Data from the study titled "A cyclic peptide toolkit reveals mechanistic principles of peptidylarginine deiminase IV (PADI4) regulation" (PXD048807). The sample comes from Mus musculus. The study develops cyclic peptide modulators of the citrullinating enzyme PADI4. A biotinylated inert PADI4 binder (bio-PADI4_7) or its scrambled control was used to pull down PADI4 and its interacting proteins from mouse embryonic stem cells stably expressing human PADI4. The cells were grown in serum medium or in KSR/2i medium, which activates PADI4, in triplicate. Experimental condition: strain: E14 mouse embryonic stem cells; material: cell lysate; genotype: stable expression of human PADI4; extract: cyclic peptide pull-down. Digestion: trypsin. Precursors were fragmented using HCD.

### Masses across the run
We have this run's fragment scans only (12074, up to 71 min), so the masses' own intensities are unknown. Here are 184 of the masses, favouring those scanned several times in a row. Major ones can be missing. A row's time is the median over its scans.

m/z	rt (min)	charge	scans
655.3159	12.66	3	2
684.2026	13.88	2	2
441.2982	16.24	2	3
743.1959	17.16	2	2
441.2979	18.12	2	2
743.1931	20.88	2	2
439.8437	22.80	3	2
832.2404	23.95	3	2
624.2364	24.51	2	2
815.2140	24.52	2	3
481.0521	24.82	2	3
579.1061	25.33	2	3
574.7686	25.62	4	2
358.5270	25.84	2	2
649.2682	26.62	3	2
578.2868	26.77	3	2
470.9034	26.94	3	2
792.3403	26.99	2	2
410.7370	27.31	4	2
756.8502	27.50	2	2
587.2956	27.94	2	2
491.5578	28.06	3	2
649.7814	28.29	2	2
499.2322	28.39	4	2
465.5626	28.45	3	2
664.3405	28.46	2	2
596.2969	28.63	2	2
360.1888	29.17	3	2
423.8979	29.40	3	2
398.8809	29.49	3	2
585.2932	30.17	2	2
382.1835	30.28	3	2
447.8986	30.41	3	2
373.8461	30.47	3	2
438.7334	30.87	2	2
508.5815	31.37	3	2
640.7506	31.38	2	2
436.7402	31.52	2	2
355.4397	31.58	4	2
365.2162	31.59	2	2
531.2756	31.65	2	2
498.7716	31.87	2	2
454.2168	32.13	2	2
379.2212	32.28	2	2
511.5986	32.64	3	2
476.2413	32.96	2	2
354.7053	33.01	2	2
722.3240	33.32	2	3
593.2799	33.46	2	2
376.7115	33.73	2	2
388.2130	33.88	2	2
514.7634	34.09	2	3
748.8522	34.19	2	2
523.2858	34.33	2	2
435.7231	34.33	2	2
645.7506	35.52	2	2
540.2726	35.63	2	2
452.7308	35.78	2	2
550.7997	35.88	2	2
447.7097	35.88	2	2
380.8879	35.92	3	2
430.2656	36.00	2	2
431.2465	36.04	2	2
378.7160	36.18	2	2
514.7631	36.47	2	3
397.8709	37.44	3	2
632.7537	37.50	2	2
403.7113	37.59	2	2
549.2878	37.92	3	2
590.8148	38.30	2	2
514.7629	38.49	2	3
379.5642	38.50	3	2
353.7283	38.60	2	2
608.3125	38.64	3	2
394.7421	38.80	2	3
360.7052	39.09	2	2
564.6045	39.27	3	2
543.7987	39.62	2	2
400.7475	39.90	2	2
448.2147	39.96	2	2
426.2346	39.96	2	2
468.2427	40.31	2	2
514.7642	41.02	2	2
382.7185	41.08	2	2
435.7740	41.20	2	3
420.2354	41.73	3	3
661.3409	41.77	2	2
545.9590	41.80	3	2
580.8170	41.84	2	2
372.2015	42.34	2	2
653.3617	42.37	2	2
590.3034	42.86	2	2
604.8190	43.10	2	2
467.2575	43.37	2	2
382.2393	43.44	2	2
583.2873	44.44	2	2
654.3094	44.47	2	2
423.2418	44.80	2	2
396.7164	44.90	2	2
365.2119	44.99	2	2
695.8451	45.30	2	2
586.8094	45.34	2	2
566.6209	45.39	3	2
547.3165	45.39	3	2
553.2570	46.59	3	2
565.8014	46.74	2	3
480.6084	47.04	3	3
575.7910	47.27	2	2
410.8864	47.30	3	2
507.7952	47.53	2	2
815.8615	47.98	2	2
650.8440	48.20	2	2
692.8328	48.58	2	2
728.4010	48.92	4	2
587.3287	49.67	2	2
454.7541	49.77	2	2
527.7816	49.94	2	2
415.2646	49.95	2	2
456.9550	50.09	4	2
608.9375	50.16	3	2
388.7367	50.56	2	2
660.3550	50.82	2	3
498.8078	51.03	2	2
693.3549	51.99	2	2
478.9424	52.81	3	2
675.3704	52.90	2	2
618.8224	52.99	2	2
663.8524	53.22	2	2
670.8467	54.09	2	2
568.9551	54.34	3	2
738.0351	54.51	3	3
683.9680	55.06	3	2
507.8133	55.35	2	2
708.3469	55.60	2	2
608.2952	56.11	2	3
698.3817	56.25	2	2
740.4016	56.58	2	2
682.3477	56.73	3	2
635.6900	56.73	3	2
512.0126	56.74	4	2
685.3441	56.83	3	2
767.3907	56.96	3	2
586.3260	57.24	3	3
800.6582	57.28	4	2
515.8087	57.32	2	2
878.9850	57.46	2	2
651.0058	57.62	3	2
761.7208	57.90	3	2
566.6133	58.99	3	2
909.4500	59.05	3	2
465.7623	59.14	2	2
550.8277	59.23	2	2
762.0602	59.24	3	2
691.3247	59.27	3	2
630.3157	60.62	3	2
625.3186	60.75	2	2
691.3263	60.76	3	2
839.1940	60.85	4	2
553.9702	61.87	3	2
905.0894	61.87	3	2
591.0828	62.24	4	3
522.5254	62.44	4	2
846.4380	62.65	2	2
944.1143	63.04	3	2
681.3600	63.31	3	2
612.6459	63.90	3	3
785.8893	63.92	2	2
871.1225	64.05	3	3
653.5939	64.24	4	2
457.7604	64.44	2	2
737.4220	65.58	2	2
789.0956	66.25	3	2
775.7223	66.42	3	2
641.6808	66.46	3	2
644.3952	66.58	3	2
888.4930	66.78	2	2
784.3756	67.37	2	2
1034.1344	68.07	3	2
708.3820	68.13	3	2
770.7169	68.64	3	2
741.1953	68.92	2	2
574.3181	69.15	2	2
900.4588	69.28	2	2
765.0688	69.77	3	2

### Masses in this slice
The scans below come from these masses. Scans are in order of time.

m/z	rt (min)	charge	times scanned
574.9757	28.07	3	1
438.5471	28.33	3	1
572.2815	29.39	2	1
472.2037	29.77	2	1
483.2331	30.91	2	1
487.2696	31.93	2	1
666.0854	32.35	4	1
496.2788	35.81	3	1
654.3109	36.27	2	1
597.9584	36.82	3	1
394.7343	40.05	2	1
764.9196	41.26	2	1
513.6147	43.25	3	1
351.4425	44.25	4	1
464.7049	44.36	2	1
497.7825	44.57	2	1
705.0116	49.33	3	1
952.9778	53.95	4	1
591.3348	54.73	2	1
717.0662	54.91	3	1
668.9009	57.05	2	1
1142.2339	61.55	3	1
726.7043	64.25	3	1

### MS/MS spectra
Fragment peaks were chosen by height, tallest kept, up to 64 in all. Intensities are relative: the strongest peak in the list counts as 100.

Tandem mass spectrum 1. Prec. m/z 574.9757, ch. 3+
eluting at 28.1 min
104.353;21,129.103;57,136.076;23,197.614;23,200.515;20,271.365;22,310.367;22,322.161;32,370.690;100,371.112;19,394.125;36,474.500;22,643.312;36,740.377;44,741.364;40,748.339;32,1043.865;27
Peaks accounted for: 370.690 -> y6 2+ | 740.377 -> y6 | 643.312 -> y5 | 322.161 -> y5 2+
Top candidate: AKIQDKEGIPPDQQR
How sure: 60%
Other possibilities: anything else [40%]

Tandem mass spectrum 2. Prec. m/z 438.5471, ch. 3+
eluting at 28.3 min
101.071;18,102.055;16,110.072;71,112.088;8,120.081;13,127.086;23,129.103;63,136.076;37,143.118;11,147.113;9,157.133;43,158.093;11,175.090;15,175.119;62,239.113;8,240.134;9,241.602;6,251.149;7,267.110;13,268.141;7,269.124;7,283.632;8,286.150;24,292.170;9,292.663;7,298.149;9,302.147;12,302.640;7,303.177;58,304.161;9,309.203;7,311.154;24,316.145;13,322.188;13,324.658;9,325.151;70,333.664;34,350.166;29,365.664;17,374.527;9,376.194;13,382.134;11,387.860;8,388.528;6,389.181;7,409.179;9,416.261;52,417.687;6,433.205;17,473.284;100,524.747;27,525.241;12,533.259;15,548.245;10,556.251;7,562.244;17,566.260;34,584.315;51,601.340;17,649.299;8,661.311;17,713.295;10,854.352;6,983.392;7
Peaks accounted for: 473.284 -> y4 | 110.072 -> H immonium | 175.119 -> y1 | 303.177 -> y2 | 416.261 -> y3 | 584.315 -> y5-NH3 | 157.133 -> a2 | 566.260 -> b5 | 286.150 -> y2-NH3 | 101.071 -> Q immonium | 601.340 -> y5 | 102.055 -> E immonium | 322.188 -> b3 | 267.110 -> int. HE | 158.093 -> y1-NH3 | 382.134 -> int. HED | 548.245 -> b5-H2O | 713.295 -> b6 | 112.088 -> R-NH3 immonium | 239.113 -> int. HE-CO | 283.632 -> b5 2+ | 649.299 -> b6-CH4SO | 251.149 -> int. LH | 556.251 -> y9-H2O 2+ | 292.663 -> y5-NH3 2+
Top candidate: ALHEDM[+15.9949]QGLQR
How sure: 99%

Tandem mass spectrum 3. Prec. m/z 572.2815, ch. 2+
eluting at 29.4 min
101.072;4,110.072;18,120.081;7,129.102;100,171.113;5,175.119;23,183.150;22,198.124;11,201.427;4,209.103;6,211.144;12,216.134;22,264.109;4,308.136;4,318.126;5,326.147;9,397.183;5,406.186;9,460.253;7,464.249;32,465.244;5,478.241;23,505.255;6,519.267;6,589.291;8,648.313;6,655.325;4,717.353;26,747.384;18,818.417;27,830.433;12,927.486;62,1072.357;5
Peaks accounted for: 818.417 -> y7 | 175.119 -> y1 | 478.241 -> y8 2+ | 110.072 -> H immonium | 747.384 -> y6 | 326.147 -> b3 | 406.186 -> y3 | 648.313 -> y5 | 519.267 -> y4 | 397.183 -> b4 | 318.126 -> y2-NH3 | 308.136 -> b3-H2O
Top candidate: STHAVELAC[+57.0215]R
How sure: 99%

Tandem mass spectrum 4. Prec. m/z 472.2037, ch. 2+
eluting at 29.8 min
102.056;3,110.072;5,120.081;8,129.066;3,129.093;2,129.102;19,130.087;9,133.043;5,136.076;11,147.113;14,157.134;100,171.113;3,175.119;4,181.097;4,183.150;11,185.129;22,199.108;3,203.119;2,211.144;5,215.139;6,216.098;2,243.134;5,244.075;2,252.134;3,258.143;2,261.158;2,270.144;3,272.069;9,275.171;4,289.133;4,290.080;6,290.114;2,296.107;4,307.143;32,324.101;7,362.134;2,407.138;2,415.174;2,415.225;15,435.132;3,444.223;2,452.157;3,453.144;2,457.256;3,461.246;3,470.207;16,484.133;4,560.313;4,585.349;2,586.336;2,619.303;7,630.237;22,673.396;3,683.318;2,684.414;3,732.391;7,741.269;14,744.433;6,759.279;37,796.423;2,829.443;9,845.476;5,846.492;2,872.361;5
Peaks accounted for: 157.134 -> a2 | 759.279 -> y5 | 307.143 -> y2 | 630.237 -> y4 | 185.129 -> b2 | 129.102 -> y1-H2O | 470.207 -> y3 | 741.269 -> y5-H2O | 147.113 -> y1 | 136.076 -> Y immonium | 272.069 -> int. EC[+57.0215]-H2O | 130.087 -> y1-NH3 | 324.101 -> int. C[+57.0215]Y | 290.080 -> int. EC[+57.0215] | 215.139 -> int. LE-CO | 243.134 -> int. LE | 872.361 -> y6 | 133.043 -> C(cam) immonium | 484.133 -> int. C[+57.0215]YC[+57.0215] | 289.133 -> y2-H2O | 296.107 -> int. C[+57.0215]Y-CO | 435.132 -> int. EC[+57.0215]Y-H2O | 102.056 -> E immonium | 290.114 -> y2-NH3 | 453.144 -> int. EC[+57.0215]Y
Top candidate: ALEC[+57.0215]YC[+57.0215]K
How sure: 99%
Further peaks fit a co-eluting peptide: IPLNTEQK, charge 2, m/z 471.77; its peaks: 211.144 -> b2 | 275.171 -> y2 | 619.303 -> y5 | 732.391 -> y6 | 796.423 -> b7 | 829.443 -> y7

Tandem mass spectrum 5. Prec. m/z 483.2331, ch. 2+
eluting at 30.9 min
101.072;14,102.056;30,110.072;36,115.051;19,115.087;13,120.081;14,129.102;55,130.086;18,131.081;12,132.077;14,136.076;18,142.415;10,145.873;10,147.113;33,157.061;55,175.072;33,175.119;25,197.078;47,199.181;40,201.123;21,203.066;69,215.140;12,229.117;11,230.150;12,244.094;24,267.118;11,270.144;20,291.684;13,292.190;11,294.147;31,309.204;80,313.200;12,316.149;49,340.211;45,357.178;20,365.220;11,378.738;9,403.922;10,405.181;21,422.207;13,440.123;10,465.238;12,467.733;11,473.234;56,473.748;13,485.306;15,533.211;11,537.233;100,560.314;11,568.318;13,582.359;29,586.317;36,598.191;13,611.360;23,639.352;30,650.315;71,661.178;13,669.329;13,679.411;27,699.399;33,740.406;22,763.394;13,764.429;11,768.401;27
Peaks accounted for: 537.233 -> y4 | 650.315 -> y5 | 203.066 -> b2 | 473.234 -> y4-CH4SO | 129.102 -> y1-H2O | 316.149 -> b3 | 586.317 -> y5-CH4SO | 147.113 -> y1 | 699.399 -> y6-CH4SO | 175.072 -> a2 | 294.147 -> y2 | 405.181 -> y3-NH3 | 357.178 -> int. IDQ | 130.086 -> y1-NH3 | 101.072 -> Q immonium | 763.394 -> y6 | 422.207 -> y3 | 230.150 -> y2-CH4SO
Top candidate: SDLIDQM[+15.9949]K
How sure: 99%

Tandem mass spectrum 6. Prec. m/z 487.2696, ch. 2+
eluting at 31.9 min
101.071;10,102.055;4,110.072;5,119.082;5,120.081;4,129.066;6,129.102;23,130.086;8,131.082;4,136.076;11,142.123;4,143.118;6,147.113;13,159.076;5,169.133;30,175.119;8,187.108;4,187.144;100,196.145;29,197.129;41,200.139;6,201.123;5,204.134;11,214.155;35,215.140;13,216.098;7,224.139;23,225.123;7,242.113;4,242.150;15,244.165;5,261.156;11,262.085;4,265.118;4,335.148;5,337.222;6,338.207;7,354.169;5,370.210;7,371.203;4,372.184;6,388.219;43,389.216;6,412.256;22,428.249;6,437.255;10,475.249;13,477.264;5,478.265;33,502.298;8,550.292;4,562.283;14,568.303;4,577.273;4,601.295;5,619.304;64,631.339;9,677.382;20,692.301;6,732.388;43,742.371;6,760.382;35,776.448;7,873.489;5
Peaks accounted for: 619.304 -> y7 | 732.388 -> y8 | 388.219 -> y4 | 214.155 -> a2 | 478.265 -> precursor-H2O 2+ | 224.139 -> b2-H2O | 129.102 -> y1-H2O | 412.256 -> b4 | 242.150 -> b2 | 562.283 -> y6 | 475.249 -> y5 | 147.113 -> y1 | 204.134 -> y2 | 101.071 -> a1 | 130.086 -> y1-NH3 | 338.207 -> b3-NH3 | 370.210 -> y4-H2O | 225.123 -> b2-NH3 | 337.222 -> b3-H2O | 601.295 -> y7-H2O | 242.113 -> int. PSG | 568.303 -> b6-H2O | 187.108 -> y2-NH3
Top candidate: QLLGSSPSGK
How sure: 99%

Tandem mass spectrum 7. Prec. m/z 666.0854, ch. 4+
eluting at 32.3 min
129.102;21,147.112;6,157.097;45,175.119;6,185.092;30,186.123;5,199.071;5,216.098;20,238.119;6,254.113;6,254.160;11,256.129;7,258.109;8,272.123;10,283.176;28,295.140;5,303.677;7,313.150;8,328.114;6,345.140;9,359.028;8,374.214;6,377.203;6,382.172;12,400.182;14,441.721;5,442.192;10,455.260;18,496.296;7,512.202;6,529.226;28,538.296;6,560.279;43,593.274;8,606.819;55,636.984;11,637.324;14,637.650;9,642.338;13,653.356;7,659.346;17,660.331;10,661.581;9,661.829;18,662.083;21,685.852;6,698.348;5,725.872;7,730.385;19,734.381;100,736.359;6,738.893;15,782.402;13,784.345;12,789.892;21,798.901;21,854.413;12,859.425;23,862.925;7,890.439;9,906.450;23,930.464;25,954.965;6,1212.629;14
Peaks accounted for: 129.102 -> y1-H2O | 662.083 -> precursor-NH3 4+ 13C | 730.385 -> y13-NH3 2+ | 661.829 -> precursor-NH3 4+ | 455.260 -> y4 | 738.893 -> y13 2+ | 782.402 -> y14 2+ | 254.160 -> b2 | 636.984 -> y17 3+ | 890.439 -> y16 2+ | 661.581 -> precursor-H2O 4+ | 593.274 -> b10 2+ | 303.677 -> b5-H2O 2+ | 496.296 -> b4 | 954.965 -> y17 2+ | 377.203 -> b6 2+ | 147.112 -> y1 | 736.359 -> b19 3+ | 698.348 -> y6 | 441.721 -> b7 2+
Top candidate: RPNKQEESESPVDRPLTENPPNK
How sure: 90%

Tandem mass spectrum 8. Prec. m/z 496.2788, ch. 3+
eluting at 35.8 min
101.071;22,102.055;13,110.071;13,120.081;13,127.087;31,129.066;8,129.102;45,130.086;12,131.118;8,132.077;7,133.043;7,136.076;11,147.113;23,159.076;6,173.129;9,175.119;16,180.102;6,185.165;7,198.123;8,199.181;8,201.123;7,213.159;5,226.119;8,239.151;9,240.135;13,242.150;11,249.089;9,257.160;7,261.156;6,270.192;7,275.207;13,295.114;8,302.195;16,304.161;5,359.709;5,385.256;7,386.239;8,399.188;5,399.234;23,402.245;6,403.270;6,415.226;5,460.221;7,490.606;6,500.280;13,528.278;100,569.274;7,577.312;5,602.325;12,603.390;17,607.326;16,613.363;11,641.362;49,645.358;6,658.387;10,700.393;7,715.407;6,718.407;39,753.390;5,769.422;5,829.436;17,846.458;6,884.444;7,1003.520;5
Peaks accounted for: 528.278 -> b4 | 641.362 -> b5 | 129.102 -> y1-H2O | 718.407 -> y6 | 127.087 -> b2-NH3 2+ | 147.113 -> y1 | 399.234 -> b3 | 101.071 -> Q immonium | 829.436 -> y7-NH3 | 603.390 -> y5 | 302.195 -> y5 2+ | 275.207 -> y2 | 500.280 -> a4 | 102.055 -> E immonium | 130.086 -> y1-NH3 | 242.150 -> int. LQ | 613.363 -> a5 | 173.129 -> int. SL-CO | 386.239 -> y3-NH3 | 270.192 -> b2 | 884.444 -> b7 | 257.160 -> int. QK | 700.393 -> y6-H2O | 385.256 -> y3-H2O | 201.123 -> int. SL | 403.270 -> y3 | 490.606 -> precursor-NH3 3+ | 846.458 -> y7 | 769.422 -> b6 | 359.709 -> y6 2+ | 415.226 -> y7-NH3 2+
Top candidate: RIEELQDSLQKK
How sure: 99%

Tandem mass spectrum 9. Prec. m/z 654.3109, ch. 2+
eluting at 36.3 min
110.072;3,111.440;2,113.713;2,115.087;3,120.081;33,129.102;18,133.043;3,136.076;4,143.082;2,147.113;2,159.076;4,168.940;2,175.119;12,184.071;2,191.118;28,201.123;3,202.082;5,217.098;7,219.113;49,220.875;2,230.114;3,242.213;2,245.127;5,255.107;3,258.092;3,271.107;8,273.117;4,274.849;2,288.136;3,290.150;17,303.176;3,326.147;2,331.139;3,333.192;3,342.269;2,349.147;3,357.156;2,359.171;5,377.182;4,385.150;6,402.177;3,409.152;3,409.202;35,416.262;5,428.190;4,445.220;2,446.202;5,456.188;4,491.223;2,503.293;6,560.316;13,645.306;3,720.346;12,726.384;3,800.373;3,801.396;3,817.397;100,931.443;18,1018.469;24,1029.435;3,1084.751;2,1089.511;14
Peaks accounted for: 817.397 -> y7 | 219.113 -> b2 | 409.202 -> y7 2+ | 120.081 -> F immonium | 191.118 -> a2 | 1018.469 -> y9 | 931.443 -> y8 | 290.150 -> b3 | 1089.511 -> y10 | 560.316 -> y5 | 720.346 -> y6 | 175.119 -> y1 | 503.293 -> y4 | 359.171 -> b4-H2O | 416.262 -> y3 | 202.082 -> int. SN | 273.117 -> int. ASN | 159.076 -> int. AS | 377.182 -> b4 | 303.176 -> y2 | 800.373 -> y7-NH3 | 133.043 -> C(cam) immonium | 645.306 -> precursor-H2O 2+ | 255.107 -> int. ASN-H2O | 201.123 -> int. SI | 258.092 -> int. PC[+57.0215] | 230.114 -> int. AAS | 115.087 -> int. AA-CO | 491.223 -> b5 | 143.082 -> int. AA | 184.071 -> int. SN-H2O
Top candidate: FAASNPC[+57.0215]GSIQR
How sure: 99%

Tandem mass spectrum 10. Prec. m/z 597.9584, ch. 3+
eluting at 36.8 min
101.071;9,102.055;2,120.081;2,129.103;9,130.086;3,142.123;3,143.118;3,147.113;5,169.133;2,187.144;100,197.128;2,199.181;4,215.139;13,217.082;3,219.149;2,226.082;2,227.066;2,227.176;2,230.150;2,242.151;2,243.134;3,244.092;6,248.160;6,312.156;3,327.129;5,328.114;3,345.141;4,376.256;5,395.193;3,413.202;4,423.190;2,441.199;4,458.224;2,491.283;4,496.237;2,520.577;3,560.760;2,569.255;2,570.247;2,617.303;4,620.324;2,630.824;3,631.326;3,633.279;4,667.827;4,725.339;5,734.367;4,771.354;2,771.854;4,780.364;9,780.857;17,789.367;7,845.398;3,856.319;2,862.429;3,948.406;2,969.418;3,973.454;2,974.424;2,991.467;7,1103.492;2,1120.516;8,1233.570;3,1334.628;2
Peaks accounted for: 187.144 -> a2 | 780.857 -> y13-NH3 2+ | 215.139 -> b2 | 101.071 -> Q immonium | 129.103 -> y1-H2O | 780.364 -> y13-H2O 2+ | 1120.516 -> y9 | 789.367 -> y13 2+ | 991.467 -> y8 | 244.092 -> int. QD | 248.160 -> y2 | 376.256 -> y3 | 147.113 -> y1 | 725.339 -> y12 2+ | 327.129 -> int. QDT-H2O | 441.199 -> b4-NH3 | 667.827 -> y11 2+ | 734.367 -> y6 | 617.303 -> y10 2+ | 491.283 -> y4 | 345.141 -> int. QDT | 862.429 -> y7 | 243.134 -> int. LE | 845.398 -> y7-NH3 | 130.086 -> y1-NH3 | 217.082 -> int. DT | 1103.492 -> y9-NH3 | 230.150 -> y2-H2O | 560.760 -> y9 2+ | 620.324 -> y5 | 242.151 -> int. IQ | 102.055 -> E immonium | 458.224 -> b4 | 197.128 -> b2-H2O | 496.237 -> y8 2+ | 973.454 -> y8-H2O
Top candidate: TIQDTLEEQNEDKTK
How sure: 99%

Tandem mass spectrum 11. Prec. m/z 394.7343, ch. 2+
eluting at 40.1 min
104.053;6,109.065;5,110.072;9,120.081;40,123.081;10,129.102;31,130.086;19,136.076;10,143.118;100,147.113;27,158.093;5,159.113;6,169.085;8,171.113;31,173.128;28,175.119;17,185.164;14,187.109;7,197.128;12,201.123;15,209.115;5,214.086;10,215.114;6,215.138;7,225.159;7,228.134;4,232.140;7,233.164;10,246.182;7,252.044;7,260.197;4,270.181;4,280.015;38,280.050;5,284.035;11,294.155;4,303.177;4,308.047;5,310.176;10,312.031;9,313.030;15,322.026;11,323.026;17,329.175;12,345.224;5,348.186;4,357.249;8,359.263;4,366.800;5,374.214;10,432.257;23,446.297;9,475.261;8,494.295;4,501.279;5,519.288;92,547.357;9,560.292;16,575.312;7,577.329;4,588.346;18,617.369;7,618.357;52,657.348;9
Peaks accounted for: 143.118 -> a2 | 519.288 -> y5 | 618.357 -> y6 | 171.113 -> b2 | 432.257 -> y4 | 175.119 -> y1 | 232.140 -> y2 | 215.114 -> y2-NH3 | 158.093 -> y1-NH3 | 345.224 -> y3 | 501.279 -> y5-H2O | 270.181 -> b3
Top candidate: GLVSSLGR
How sure: 99%

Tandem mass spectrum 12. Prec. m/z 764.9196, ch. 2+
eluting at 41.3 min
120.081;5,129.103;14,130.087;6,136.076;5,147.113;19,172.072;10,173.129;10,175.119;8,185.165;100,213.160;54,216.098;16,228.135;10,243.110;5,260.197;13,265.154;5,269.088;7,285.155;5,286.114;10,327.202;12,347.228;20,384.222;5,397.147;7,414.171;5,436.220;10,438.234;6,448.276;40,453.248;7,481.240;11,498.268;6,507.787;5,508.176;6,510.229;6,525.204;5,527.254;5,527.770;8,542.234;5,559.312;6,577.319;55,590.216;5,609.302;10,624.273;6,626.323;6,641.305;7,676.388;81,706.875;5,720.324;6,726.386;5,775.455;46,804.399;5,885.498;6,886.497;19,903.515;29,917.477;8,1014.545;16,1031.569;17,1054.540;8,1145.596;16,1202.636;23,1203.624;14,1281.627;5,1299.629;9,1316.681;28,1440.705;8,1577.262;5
Peaks accounted for: 185.165 -> a2 | 676.388 -> y6 | 577.319 -> y5 | 213.160 -> b2 | 775.455 -> y7 | 448.276 -> y4 | 903.515 -> y8 | 1316.681 -> y12 | 1202.636 -> y11 | 347.228 -> y3 | 147.113 -> y1 | 1031.569 -> y9 | 1014.545 -> y9-NH3 | 129.103 -> y1-H2O | 260.197 -> y2 | 327.202 -> b3 | 481.240 -> b5-NH3 | 286.114 -> int. NGN | 228.135 -> int. LN | 609.302 -> b6-NH3 | 172.072 -> int. NG | 885.498 -> y8-H2O | 626.323 -> b6 | 498.268 -> b5 | 130.087 -> y1-NH3 | 559.312 -> y5-H2O | 384.222 -> b4 | 414.171 -> int. NGNQ | 706.875 -> y13-NH3 2+ | 243.110 -> int. NQ | 285.155 -> int. LNG
Top candidate: VLNGNQQVVETSLK
How sure: 99%

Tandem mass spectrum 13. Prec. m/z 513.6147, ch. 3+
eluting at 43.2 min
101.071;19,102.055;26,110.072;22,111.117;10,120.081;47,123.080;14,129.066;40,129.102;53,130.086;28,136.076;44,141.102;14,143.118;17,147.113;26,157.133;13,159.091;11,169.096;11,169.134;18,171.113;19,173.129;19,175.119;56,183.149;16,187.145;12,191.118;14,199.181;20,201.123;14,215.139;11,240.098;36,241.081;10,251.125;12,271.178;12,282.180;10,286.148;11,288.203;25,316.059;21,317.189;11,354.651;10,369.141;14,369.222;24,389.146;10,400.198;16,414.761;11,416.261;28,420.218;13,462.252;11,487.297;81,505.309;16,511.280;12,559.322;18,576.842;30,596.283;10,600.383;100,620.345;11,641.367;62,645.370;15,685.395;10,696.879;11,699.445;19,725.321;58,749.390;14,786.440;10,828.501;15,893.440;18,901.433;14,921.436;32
Peaks accounted for: 600.383 -> y5 | 487.297 -> y4 | 641.367 -> y11 2+ | 725.321 -> b6-H2O | 175.119 -> y1 | 240.098 -> b2-H2O | 921.436 -> b8-H2O | 576.842 -> y10 2+ | 416.261 -> y3 | 102.055 -> a1 | 288.203 -> y2 | 699.445 -> y6 | 101.071 -> Q immonium | 369.141 -> b3-H2O | 271.178 -> y2-NH3 | 696.879 -> y12-NH3 2+ | 286.148 -> int. RE | 596.283 -> b5-H2O | 241.081 -> b2-NH3
Top candidate: EQEAREPVLAQLR
How sure: 99%

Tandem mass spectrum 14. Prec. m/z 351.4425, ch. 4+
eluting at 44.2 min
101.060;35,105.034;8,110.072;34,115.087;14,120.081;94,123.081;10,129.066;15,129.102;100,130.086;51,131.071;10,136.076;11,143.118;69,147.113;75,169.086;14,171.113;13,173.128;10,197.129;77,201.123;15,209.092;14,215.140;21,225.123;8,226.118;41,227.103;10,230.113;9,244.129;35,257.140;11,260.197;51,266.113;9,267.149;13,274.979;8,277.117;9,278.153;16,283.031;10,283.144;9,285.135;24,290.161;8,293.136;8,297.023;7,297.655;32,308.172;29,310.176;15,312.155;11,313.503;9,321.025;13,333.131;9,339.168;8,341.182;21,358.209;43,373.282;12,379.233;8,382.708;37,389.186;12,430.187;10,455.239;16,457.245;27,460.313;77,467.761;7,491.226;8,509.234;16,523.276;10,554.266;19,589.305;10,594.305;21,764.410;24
Peaks accounted for: 129.102 -> y1-H2O | 120.081 -> F immonium | 147.113 -> y1 | 130.086 -> y1-NH3 | 226.118 -> b2-H2O | 382.708 -> y6 2+ | 244.129 -> b2 | 110.072 -> H immonium | 297.655 -> y4 2+ | 308.172 -> int. GLH | 457.245 -> y3 | 764.410 -> y6 | 341.182 -> b3 | 594.305 -> y4 | 509.234 -> b5-NH3 | 455.239 -> int. GLHF | 310.176 -> y2 | 136.076 -> Y immonium | 523.276 -> y9-NH3 2+ | 227.103 -> b2-NH3 | 467.761 -> y8 2+
Top candidate: KDPQGLGLHFYK
How sure: 99%

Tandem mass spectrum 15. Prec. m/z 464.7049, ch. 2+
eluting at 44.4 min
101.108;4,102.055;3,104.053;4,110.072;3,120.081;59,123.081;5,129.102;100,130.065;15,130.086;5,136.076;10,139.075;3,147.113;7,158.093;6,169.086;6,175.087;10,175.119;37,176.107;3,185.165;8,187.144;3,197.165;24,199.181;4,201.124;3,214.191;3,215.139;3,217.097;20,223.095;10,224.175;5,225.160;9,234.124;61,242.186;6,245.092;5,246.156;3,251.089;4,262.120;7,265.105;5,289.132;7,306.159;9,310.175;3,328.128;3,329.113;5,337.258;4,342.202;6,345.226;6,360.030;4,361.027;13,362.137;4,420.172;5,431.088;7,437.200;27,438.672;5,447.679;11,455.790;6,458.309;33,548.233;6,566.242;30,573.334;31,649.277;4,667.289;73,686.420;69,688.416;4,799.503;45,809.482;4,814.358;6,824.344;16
Peaks accounted for: 667.289 -> y5 | 234.124 -> a2 | 120.081 -> F immonium | 175.119 -> y1 | 566.242 -> y4 | 437.200 -> y3 | 306.159 -> y2 | 289.132 -> y2-NH3 | 262.120 -> b2 | 158.093 -> y1-NH3 | 814.358 -> y6 | 548.233 -> y4-H2O | 245.092 -> b2-NH3 | 420.172 -> y3-NH3 | 649.277 -> y5-H2O | 362.137 -> int. TEM | 104.053 -> M immonium | 102.055 -> E immonium
Top candidate: NFTEMMR
How sure: 99%

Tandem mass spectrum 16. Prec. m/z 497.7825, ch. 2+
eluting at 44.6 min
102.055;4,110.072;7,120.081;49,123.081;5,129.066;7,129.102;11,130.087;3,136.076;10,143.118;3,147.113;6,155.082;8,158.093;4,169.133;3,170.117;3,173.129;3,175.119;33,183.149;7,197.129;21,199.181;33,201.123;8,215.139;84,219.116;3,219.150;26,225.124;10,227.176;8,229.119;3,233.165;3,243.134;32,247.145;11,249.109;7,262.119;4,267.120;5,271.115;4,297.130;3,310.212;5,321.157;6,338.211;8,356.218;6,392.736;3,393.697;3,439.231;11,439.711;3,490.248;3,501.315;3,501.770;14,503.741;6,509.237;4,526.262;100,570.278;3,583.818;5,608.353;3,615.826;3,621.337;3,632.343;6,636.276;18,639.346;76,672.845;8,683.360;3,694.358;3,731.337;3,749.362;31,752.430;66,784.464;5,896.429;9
Peaks accounted for: 526.262 -> y4 | 215.139 -> a2 | 639.346 -> y5 | 752.430 -> y6 | 199.181 -> int. II-CO | 175.119 -> y1 | 243.134 -> b2 | 439.231 -> y3 | 225.124 -> b2-H2O | 136.076 -> Y immonium | 201.123 -> int. IS | 338.211 -> b3-H2O | 227.176 -> int. II | 321.157 -> y2-NH3 | 356.218 -> b3 | 102.055 -> a1 | 158.093 -> y1-NH3 | 509.237 -> y4-NH3 | 621.337 -> y5-H2O | 173.129 -> int. IS-CO
Top candidate: EIIISTYR
How sure: 99%

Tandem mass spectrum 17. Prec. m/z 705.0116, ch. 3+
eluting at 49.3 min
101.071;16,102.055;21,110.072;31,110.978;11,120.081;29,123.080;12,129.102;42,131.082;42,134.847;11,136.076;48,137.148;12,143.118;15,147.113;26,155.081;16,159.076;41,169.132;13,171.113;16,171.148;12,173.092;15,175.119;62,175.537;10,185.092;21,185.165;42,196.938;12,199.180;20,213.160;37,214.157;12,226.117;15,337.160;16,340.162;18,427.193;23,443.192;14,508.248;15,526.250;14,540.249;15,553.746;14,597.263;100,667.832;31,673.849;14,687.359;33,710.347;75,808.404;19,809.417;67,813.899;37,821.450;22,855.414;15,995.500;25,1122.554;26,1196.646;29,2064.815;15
Peaks accounted for: 597.263 -> y5 | 710.347 -> y6 | 809.417 -> y7 | 175.119 -> y1 | 136.076 -> Y immonium | 667.832 -> y13 2+ | 120.081 -> F immonium | 995.500 -> y9 | 427.193 -> int. PGGQS | 102.055 -> a1 | 340.162 -> int. PGGQ | 101.071 -> Q immonium | 540.249 -> y4
Top candidate: EFTTAAASPGGQSVVLGSYDR
How sure: 90%

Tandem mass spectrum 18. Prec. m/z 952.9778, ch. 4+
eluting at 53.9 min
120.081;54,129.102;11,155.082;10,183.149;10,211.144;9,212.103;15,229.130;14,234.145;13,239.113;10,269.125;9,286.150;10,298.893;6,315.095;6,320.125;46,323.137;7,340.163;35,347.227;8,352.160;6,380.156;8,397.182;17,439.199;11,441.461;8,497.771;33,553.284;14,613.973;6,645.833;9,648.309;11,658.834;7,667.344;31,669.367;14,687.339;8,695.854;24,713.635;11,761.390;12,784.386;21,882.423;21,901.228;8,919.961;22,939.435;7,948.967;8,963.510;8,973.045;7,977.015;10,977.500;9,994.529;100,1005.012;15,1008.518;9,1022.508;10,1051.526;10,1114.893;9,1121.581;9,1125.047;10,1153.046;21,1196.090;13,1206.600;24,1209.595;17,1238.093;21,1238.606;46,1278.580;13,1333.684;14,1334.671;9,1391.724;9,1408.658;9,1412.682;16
Peaks accounted for: 994.529 -> y9 | 120.081 -> F immonium | 320.125 -> b3 | 340.163 -> int. PGGQ | 497.771 -> y9 2+ | 667.344 -> y13 2+ | 695.854 -> y14 2+ | 1153.046 -> b22 2+ | 784.386 -> y7 | 1238.093 -> b24 2+ | 1209.595 -> b23 2+ | 1412.682 -> b12 | 212.103 -> int. GPG | 553.284 -> y10-NH3 2+ | 1333.684 -> y13 | 669.367 -> y6 | 234.145 -> y2 | 648.309 -> int. PIDANH | 129.102 -> y1-H2O | 286.150 -> int. ER | 155.082 -> int. GP | 183.149 -> int. LP-CO | 1022.508 -> b19 2+ | 1334.671 -> b27-H2O 2+ | 269.125 -> int. GPGG | 211.144 -> int. LP | 977.500 -> y9-NH3 | 347.227 -> y3 | 687.339 -> y14-NH3 2+ | 658.834 -> y13-NH3 2+
Top candidate: GDFFPPERPQQLPHGLGGIGM[+15.9949]GLGPGGQPIDANHLSK picked at isotope +1
How sure: 25%
Other possibilities: GDFFPPERPQQ[+0.9840]LPHGLGGIGM[+15.9949]GLGPGGQPIDANHLSK [20%]; GDFFPPERPQ[+0.9840]QLPHGLGGIGM[+15.9949]GLGPGGQPIDANHLSK [15%]; anything else [40%]

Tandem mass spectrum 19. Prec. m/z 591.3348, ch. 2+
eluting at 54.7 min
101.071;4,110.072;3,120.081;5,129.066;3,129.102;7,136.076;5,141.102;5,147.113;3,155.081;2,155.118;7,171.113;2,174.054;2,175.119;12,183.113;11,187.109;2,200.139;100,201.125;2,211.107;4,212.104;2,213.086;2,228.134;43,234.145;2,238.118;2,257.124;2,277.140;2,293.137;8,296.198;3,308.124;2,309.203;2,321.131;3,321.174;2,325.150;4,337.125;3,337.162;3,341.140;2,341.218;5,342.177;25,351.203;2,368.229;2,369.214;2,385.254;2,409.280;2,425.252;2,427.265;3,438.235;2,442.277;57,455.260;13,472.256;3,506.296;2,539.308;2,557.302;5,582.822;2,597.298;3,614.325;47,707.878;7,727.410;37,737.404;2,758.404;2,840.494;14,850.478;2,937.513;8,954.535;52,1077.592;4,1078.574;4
Peaks accounted for: 200.139 -> a2 | 442.277 -> y4 | 954.535 -> y9 | 614.325 -> y6 | 228.134 -> b2 | 727.410 -> y7 | 342.177 -> b3 | 840.494 -> y8 | 455.260 -> b4 | 175.119 -> y1 | 937.513 -> y9-NH3 | 557.302 -> y5 | 341.218 -> int. INL | 325.150 -> b3-NH3 | 211.107 -> b2-NH3 | 597.298 -> y6-NH3 | 427.265 -> a4 | 425.252 -> y4-NH3 | 582.822 -> precursor-NH3 2+ | 155.081 -> int. GP | 368.229 -> y3-NH3 | 438.235 -> b4-NH3 | 385.254 -> y3 | 171.113 -> int. LG
Top candidate: NINLLGDGPLR
How sure: 99%

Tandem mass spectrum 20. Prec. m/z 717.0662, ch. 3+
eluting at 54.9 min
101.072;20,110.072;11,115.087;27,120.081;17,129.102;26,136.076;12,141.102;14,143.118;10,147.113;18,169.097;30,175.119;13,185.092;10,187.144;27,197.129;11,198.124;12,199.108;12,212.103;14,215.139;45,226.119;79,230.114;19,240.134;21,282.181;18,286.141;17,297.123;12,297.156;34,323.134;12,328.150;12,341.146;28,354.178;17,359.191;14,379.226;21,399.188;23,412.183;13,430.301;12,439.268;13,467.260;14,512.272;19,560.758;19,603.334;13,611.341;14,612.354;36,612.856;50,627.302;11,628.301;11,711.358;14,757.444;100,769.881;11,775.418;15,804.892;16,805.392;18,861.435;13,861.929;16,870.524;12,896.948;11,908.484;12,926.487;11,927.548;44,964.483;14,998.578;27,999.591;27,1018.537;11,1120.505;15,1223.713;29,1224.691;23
Peaks accounted for: 757.444 -> y7 | 612.856 -> y12 2+ 13C | 927.548 -> y9 | 612.354 -> y12 2+ | 297.156 -> int. PQA | 1223.713 -> y12 | 998.578 -> y10 | 129.102 -> y1-H2O | 399.188 -> int. PTEA | 240.134 -> b3-H2O | 379.226 -> y7 2+ | 101.072 -> Q immonium | 512.272 -> int. PTEAL | 282.181 -> int. PAL | 147.113 -> y1 | 354.178 -> int. PQAG | 611.341 -> int. PTEALV | 359.191 -> b4 | 467.260 -> int. PQAGI | 328.150 -> int. PTE | 870.524 -> y8 | 908.484 -> b10-H2O | 430.301 -> y4 | 926.487 -> b10 | 628.301 -> b7-NH3 | 627.302 -> b7-H2O
Top candidate: GSITQGTPALPQAGIPTEALVK
How sure: 90%

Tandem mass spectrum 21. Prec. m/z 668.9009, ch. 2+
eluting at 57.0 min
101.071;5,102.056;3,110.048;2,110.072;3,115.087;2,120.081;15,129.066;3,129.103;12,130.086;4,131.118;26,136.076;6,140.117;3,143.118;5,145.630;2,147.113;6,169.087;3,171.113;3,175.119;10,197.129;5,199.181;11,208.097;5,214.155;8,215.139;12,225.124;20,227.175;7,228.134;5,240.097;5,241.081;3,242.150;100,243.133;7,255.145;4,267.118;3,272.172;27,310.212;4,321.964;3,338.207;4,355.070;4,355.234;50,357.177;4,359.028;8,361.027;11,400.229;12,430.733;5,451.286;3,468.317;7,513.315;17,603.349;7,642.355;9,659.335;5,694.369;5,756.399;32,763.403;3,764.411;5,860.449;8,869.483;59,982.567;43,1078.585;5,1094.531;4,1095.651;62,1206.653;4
Peaks accounted for: 242.150 -> b2 | 1095.651 -> y9 | 869.483 -> y7 | 355.234 -> b3 | 982.567 -> y8 | 756.399 -> y6 | 272.172 -> y2 | 225.124 -> b2-NH3 | 513.315 -> y4 | 215.139 -> int. EI-CO | 400.229 -> y3 | 199.181 -> int. LI-CO | 175.119 -> y1 | 642.355 -> y5 | 214.155 -> a2 | 243.133 -> int. EI | 603.349 -> y10-H2O 2+ | 468.317 -> b4 | 227.175 -> int. LI | 228.134 -> int. LN | 101.071 -> Q immonium | 357.177 -> int. LNE | 338.207 -> b3-NH3 | 255.145 -> y2-NH3 | 102.056 -> E immonium | 451.286 -> b4-NH3
Top candidate: LQLILNEIQPR
How sure: 99%

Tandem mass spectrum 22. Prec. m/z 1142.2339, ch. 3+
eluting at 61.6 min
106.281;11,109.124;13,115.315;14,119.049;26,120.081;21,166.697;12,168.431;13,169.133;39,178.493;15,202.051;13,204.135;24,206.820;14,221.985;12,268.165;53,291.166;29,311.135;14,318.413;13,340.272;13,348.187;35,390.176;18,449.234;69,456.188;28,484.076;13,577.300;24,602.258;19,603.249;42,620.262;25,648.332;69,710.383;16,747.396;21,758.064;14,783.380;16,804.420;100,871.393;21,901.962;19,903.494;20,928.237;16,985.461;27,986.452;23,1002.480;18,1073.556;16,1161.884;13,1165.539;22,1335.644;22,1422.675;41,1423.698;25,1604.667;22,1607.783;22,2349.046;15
Peaks accounted for: nothing assigned
Top candidate: no confident match

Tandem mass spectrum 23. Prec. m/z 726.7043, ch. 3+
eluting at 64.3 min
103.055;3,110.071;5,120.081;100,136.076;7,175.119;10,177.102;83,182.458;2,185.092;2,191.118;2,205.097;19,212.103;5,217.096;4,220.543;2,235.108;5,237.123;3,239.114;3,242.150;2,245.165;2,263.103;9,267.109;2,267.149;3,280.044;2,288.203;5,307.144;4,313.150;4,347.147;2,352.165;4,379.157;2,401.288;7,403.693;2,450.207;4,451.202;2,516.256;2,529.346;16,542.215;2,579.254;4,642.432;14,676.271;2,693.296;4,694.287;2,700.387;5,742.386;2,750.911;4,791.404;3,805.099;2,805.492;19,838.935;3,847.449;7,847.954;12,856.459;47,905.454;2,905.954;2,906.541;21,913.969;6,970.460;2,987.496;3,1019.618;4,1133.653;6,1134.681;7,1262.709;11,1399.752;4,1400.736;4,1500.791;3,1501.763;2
Peaks accounted for: 120.081 -> F immonium | 177.102 -> a2 | 856.459 -> y14 2+ | 906.541 -> y7 | 205.097 -> b2 | 805.492 -> y6 | 529.346 -> y4 | 642.432 -> y5 | 847.954 -> y14-NH3 2+ | 1262.709 -> y10 | 175.119 -> y1 | 263.103 -> int. FD | 401.288 -> y3 | 136.076 -> Y immonium | 847.449 -> y14-H2O 2+ | 913.969 -> y15 2+ | 110.071 -> H immonium | 700.387 -> y11 2+ | 212.103 -> int. PN | 235.108 -> int. FD-CO | 288.203 -> y2 | 750.911 -> y12 2+ | 579.254 -> int. PNTHE | 352.165 -> b3 | 1019.618 -> y8 | 693.296 -> int. PNTHEN | 450.207 -> int. PNTH | 1399.752 -> y11 | 313.150 -> int. PNT | 239.114 -> int. TH | 987.496 -> y16 2+ | 905.954 -> y15-NH3 2+ 13C | 905.454 -> y15-NH3 2+ | 267.109 -> int. HE | 242.150 -> int. LQ
Top candidate: GFFDPNTHENLTYLQLLR
How sure: 99%

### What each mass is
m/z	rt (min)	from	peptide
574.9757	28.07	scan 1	AKIQDKEGIPPDQQR (uncertain)
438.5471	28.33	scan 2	ALHEDM[+15.9949]QGLQR
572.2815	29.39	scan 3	STHAVELAC[+57.0215]R
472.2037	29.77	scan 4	ALEC[+57.0215]YC[+57.0215]K
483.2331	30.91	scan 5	SDLIDQM[+15.9949]K
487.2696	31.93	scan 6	QLLGSSPSGK
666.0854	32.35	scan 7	RPNKQEESESPVDRPLTENPPNK
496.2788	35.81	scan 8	RIEELQDSLQKK
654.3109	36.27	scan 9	FAASNPC[+57.0215]GSIQR
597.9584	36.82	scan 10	TIQDTLEEQNEDKTK
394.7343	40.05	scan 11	GLVSSLGR
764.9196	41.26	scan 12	VLNGNQQVVETSLK
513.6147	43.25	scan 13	EQEAREPVLAQLR
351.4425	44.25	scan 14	KDPQGLGLHFYK
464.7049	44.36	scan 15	NFTEMMR
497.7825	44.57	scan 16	EIIISTYR
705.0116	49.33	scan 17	EFTTAAASPGGQSVVLGSYDR
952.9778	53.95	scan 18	GDFFPPERPQQLPHGLGGIGM[+15.9949]GLGPGGQPIDANHLSK picked at isotope +1 (only a guess)
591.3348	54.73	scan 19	NINLLGDGPLR
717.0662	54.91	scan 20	GSITQGTPALPQAGIPTEALVK
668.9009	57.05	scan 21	LQLILNEIQPR
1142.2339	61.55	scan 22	unknown
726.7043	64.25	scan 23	GFFDPNTHENLTYLQLLR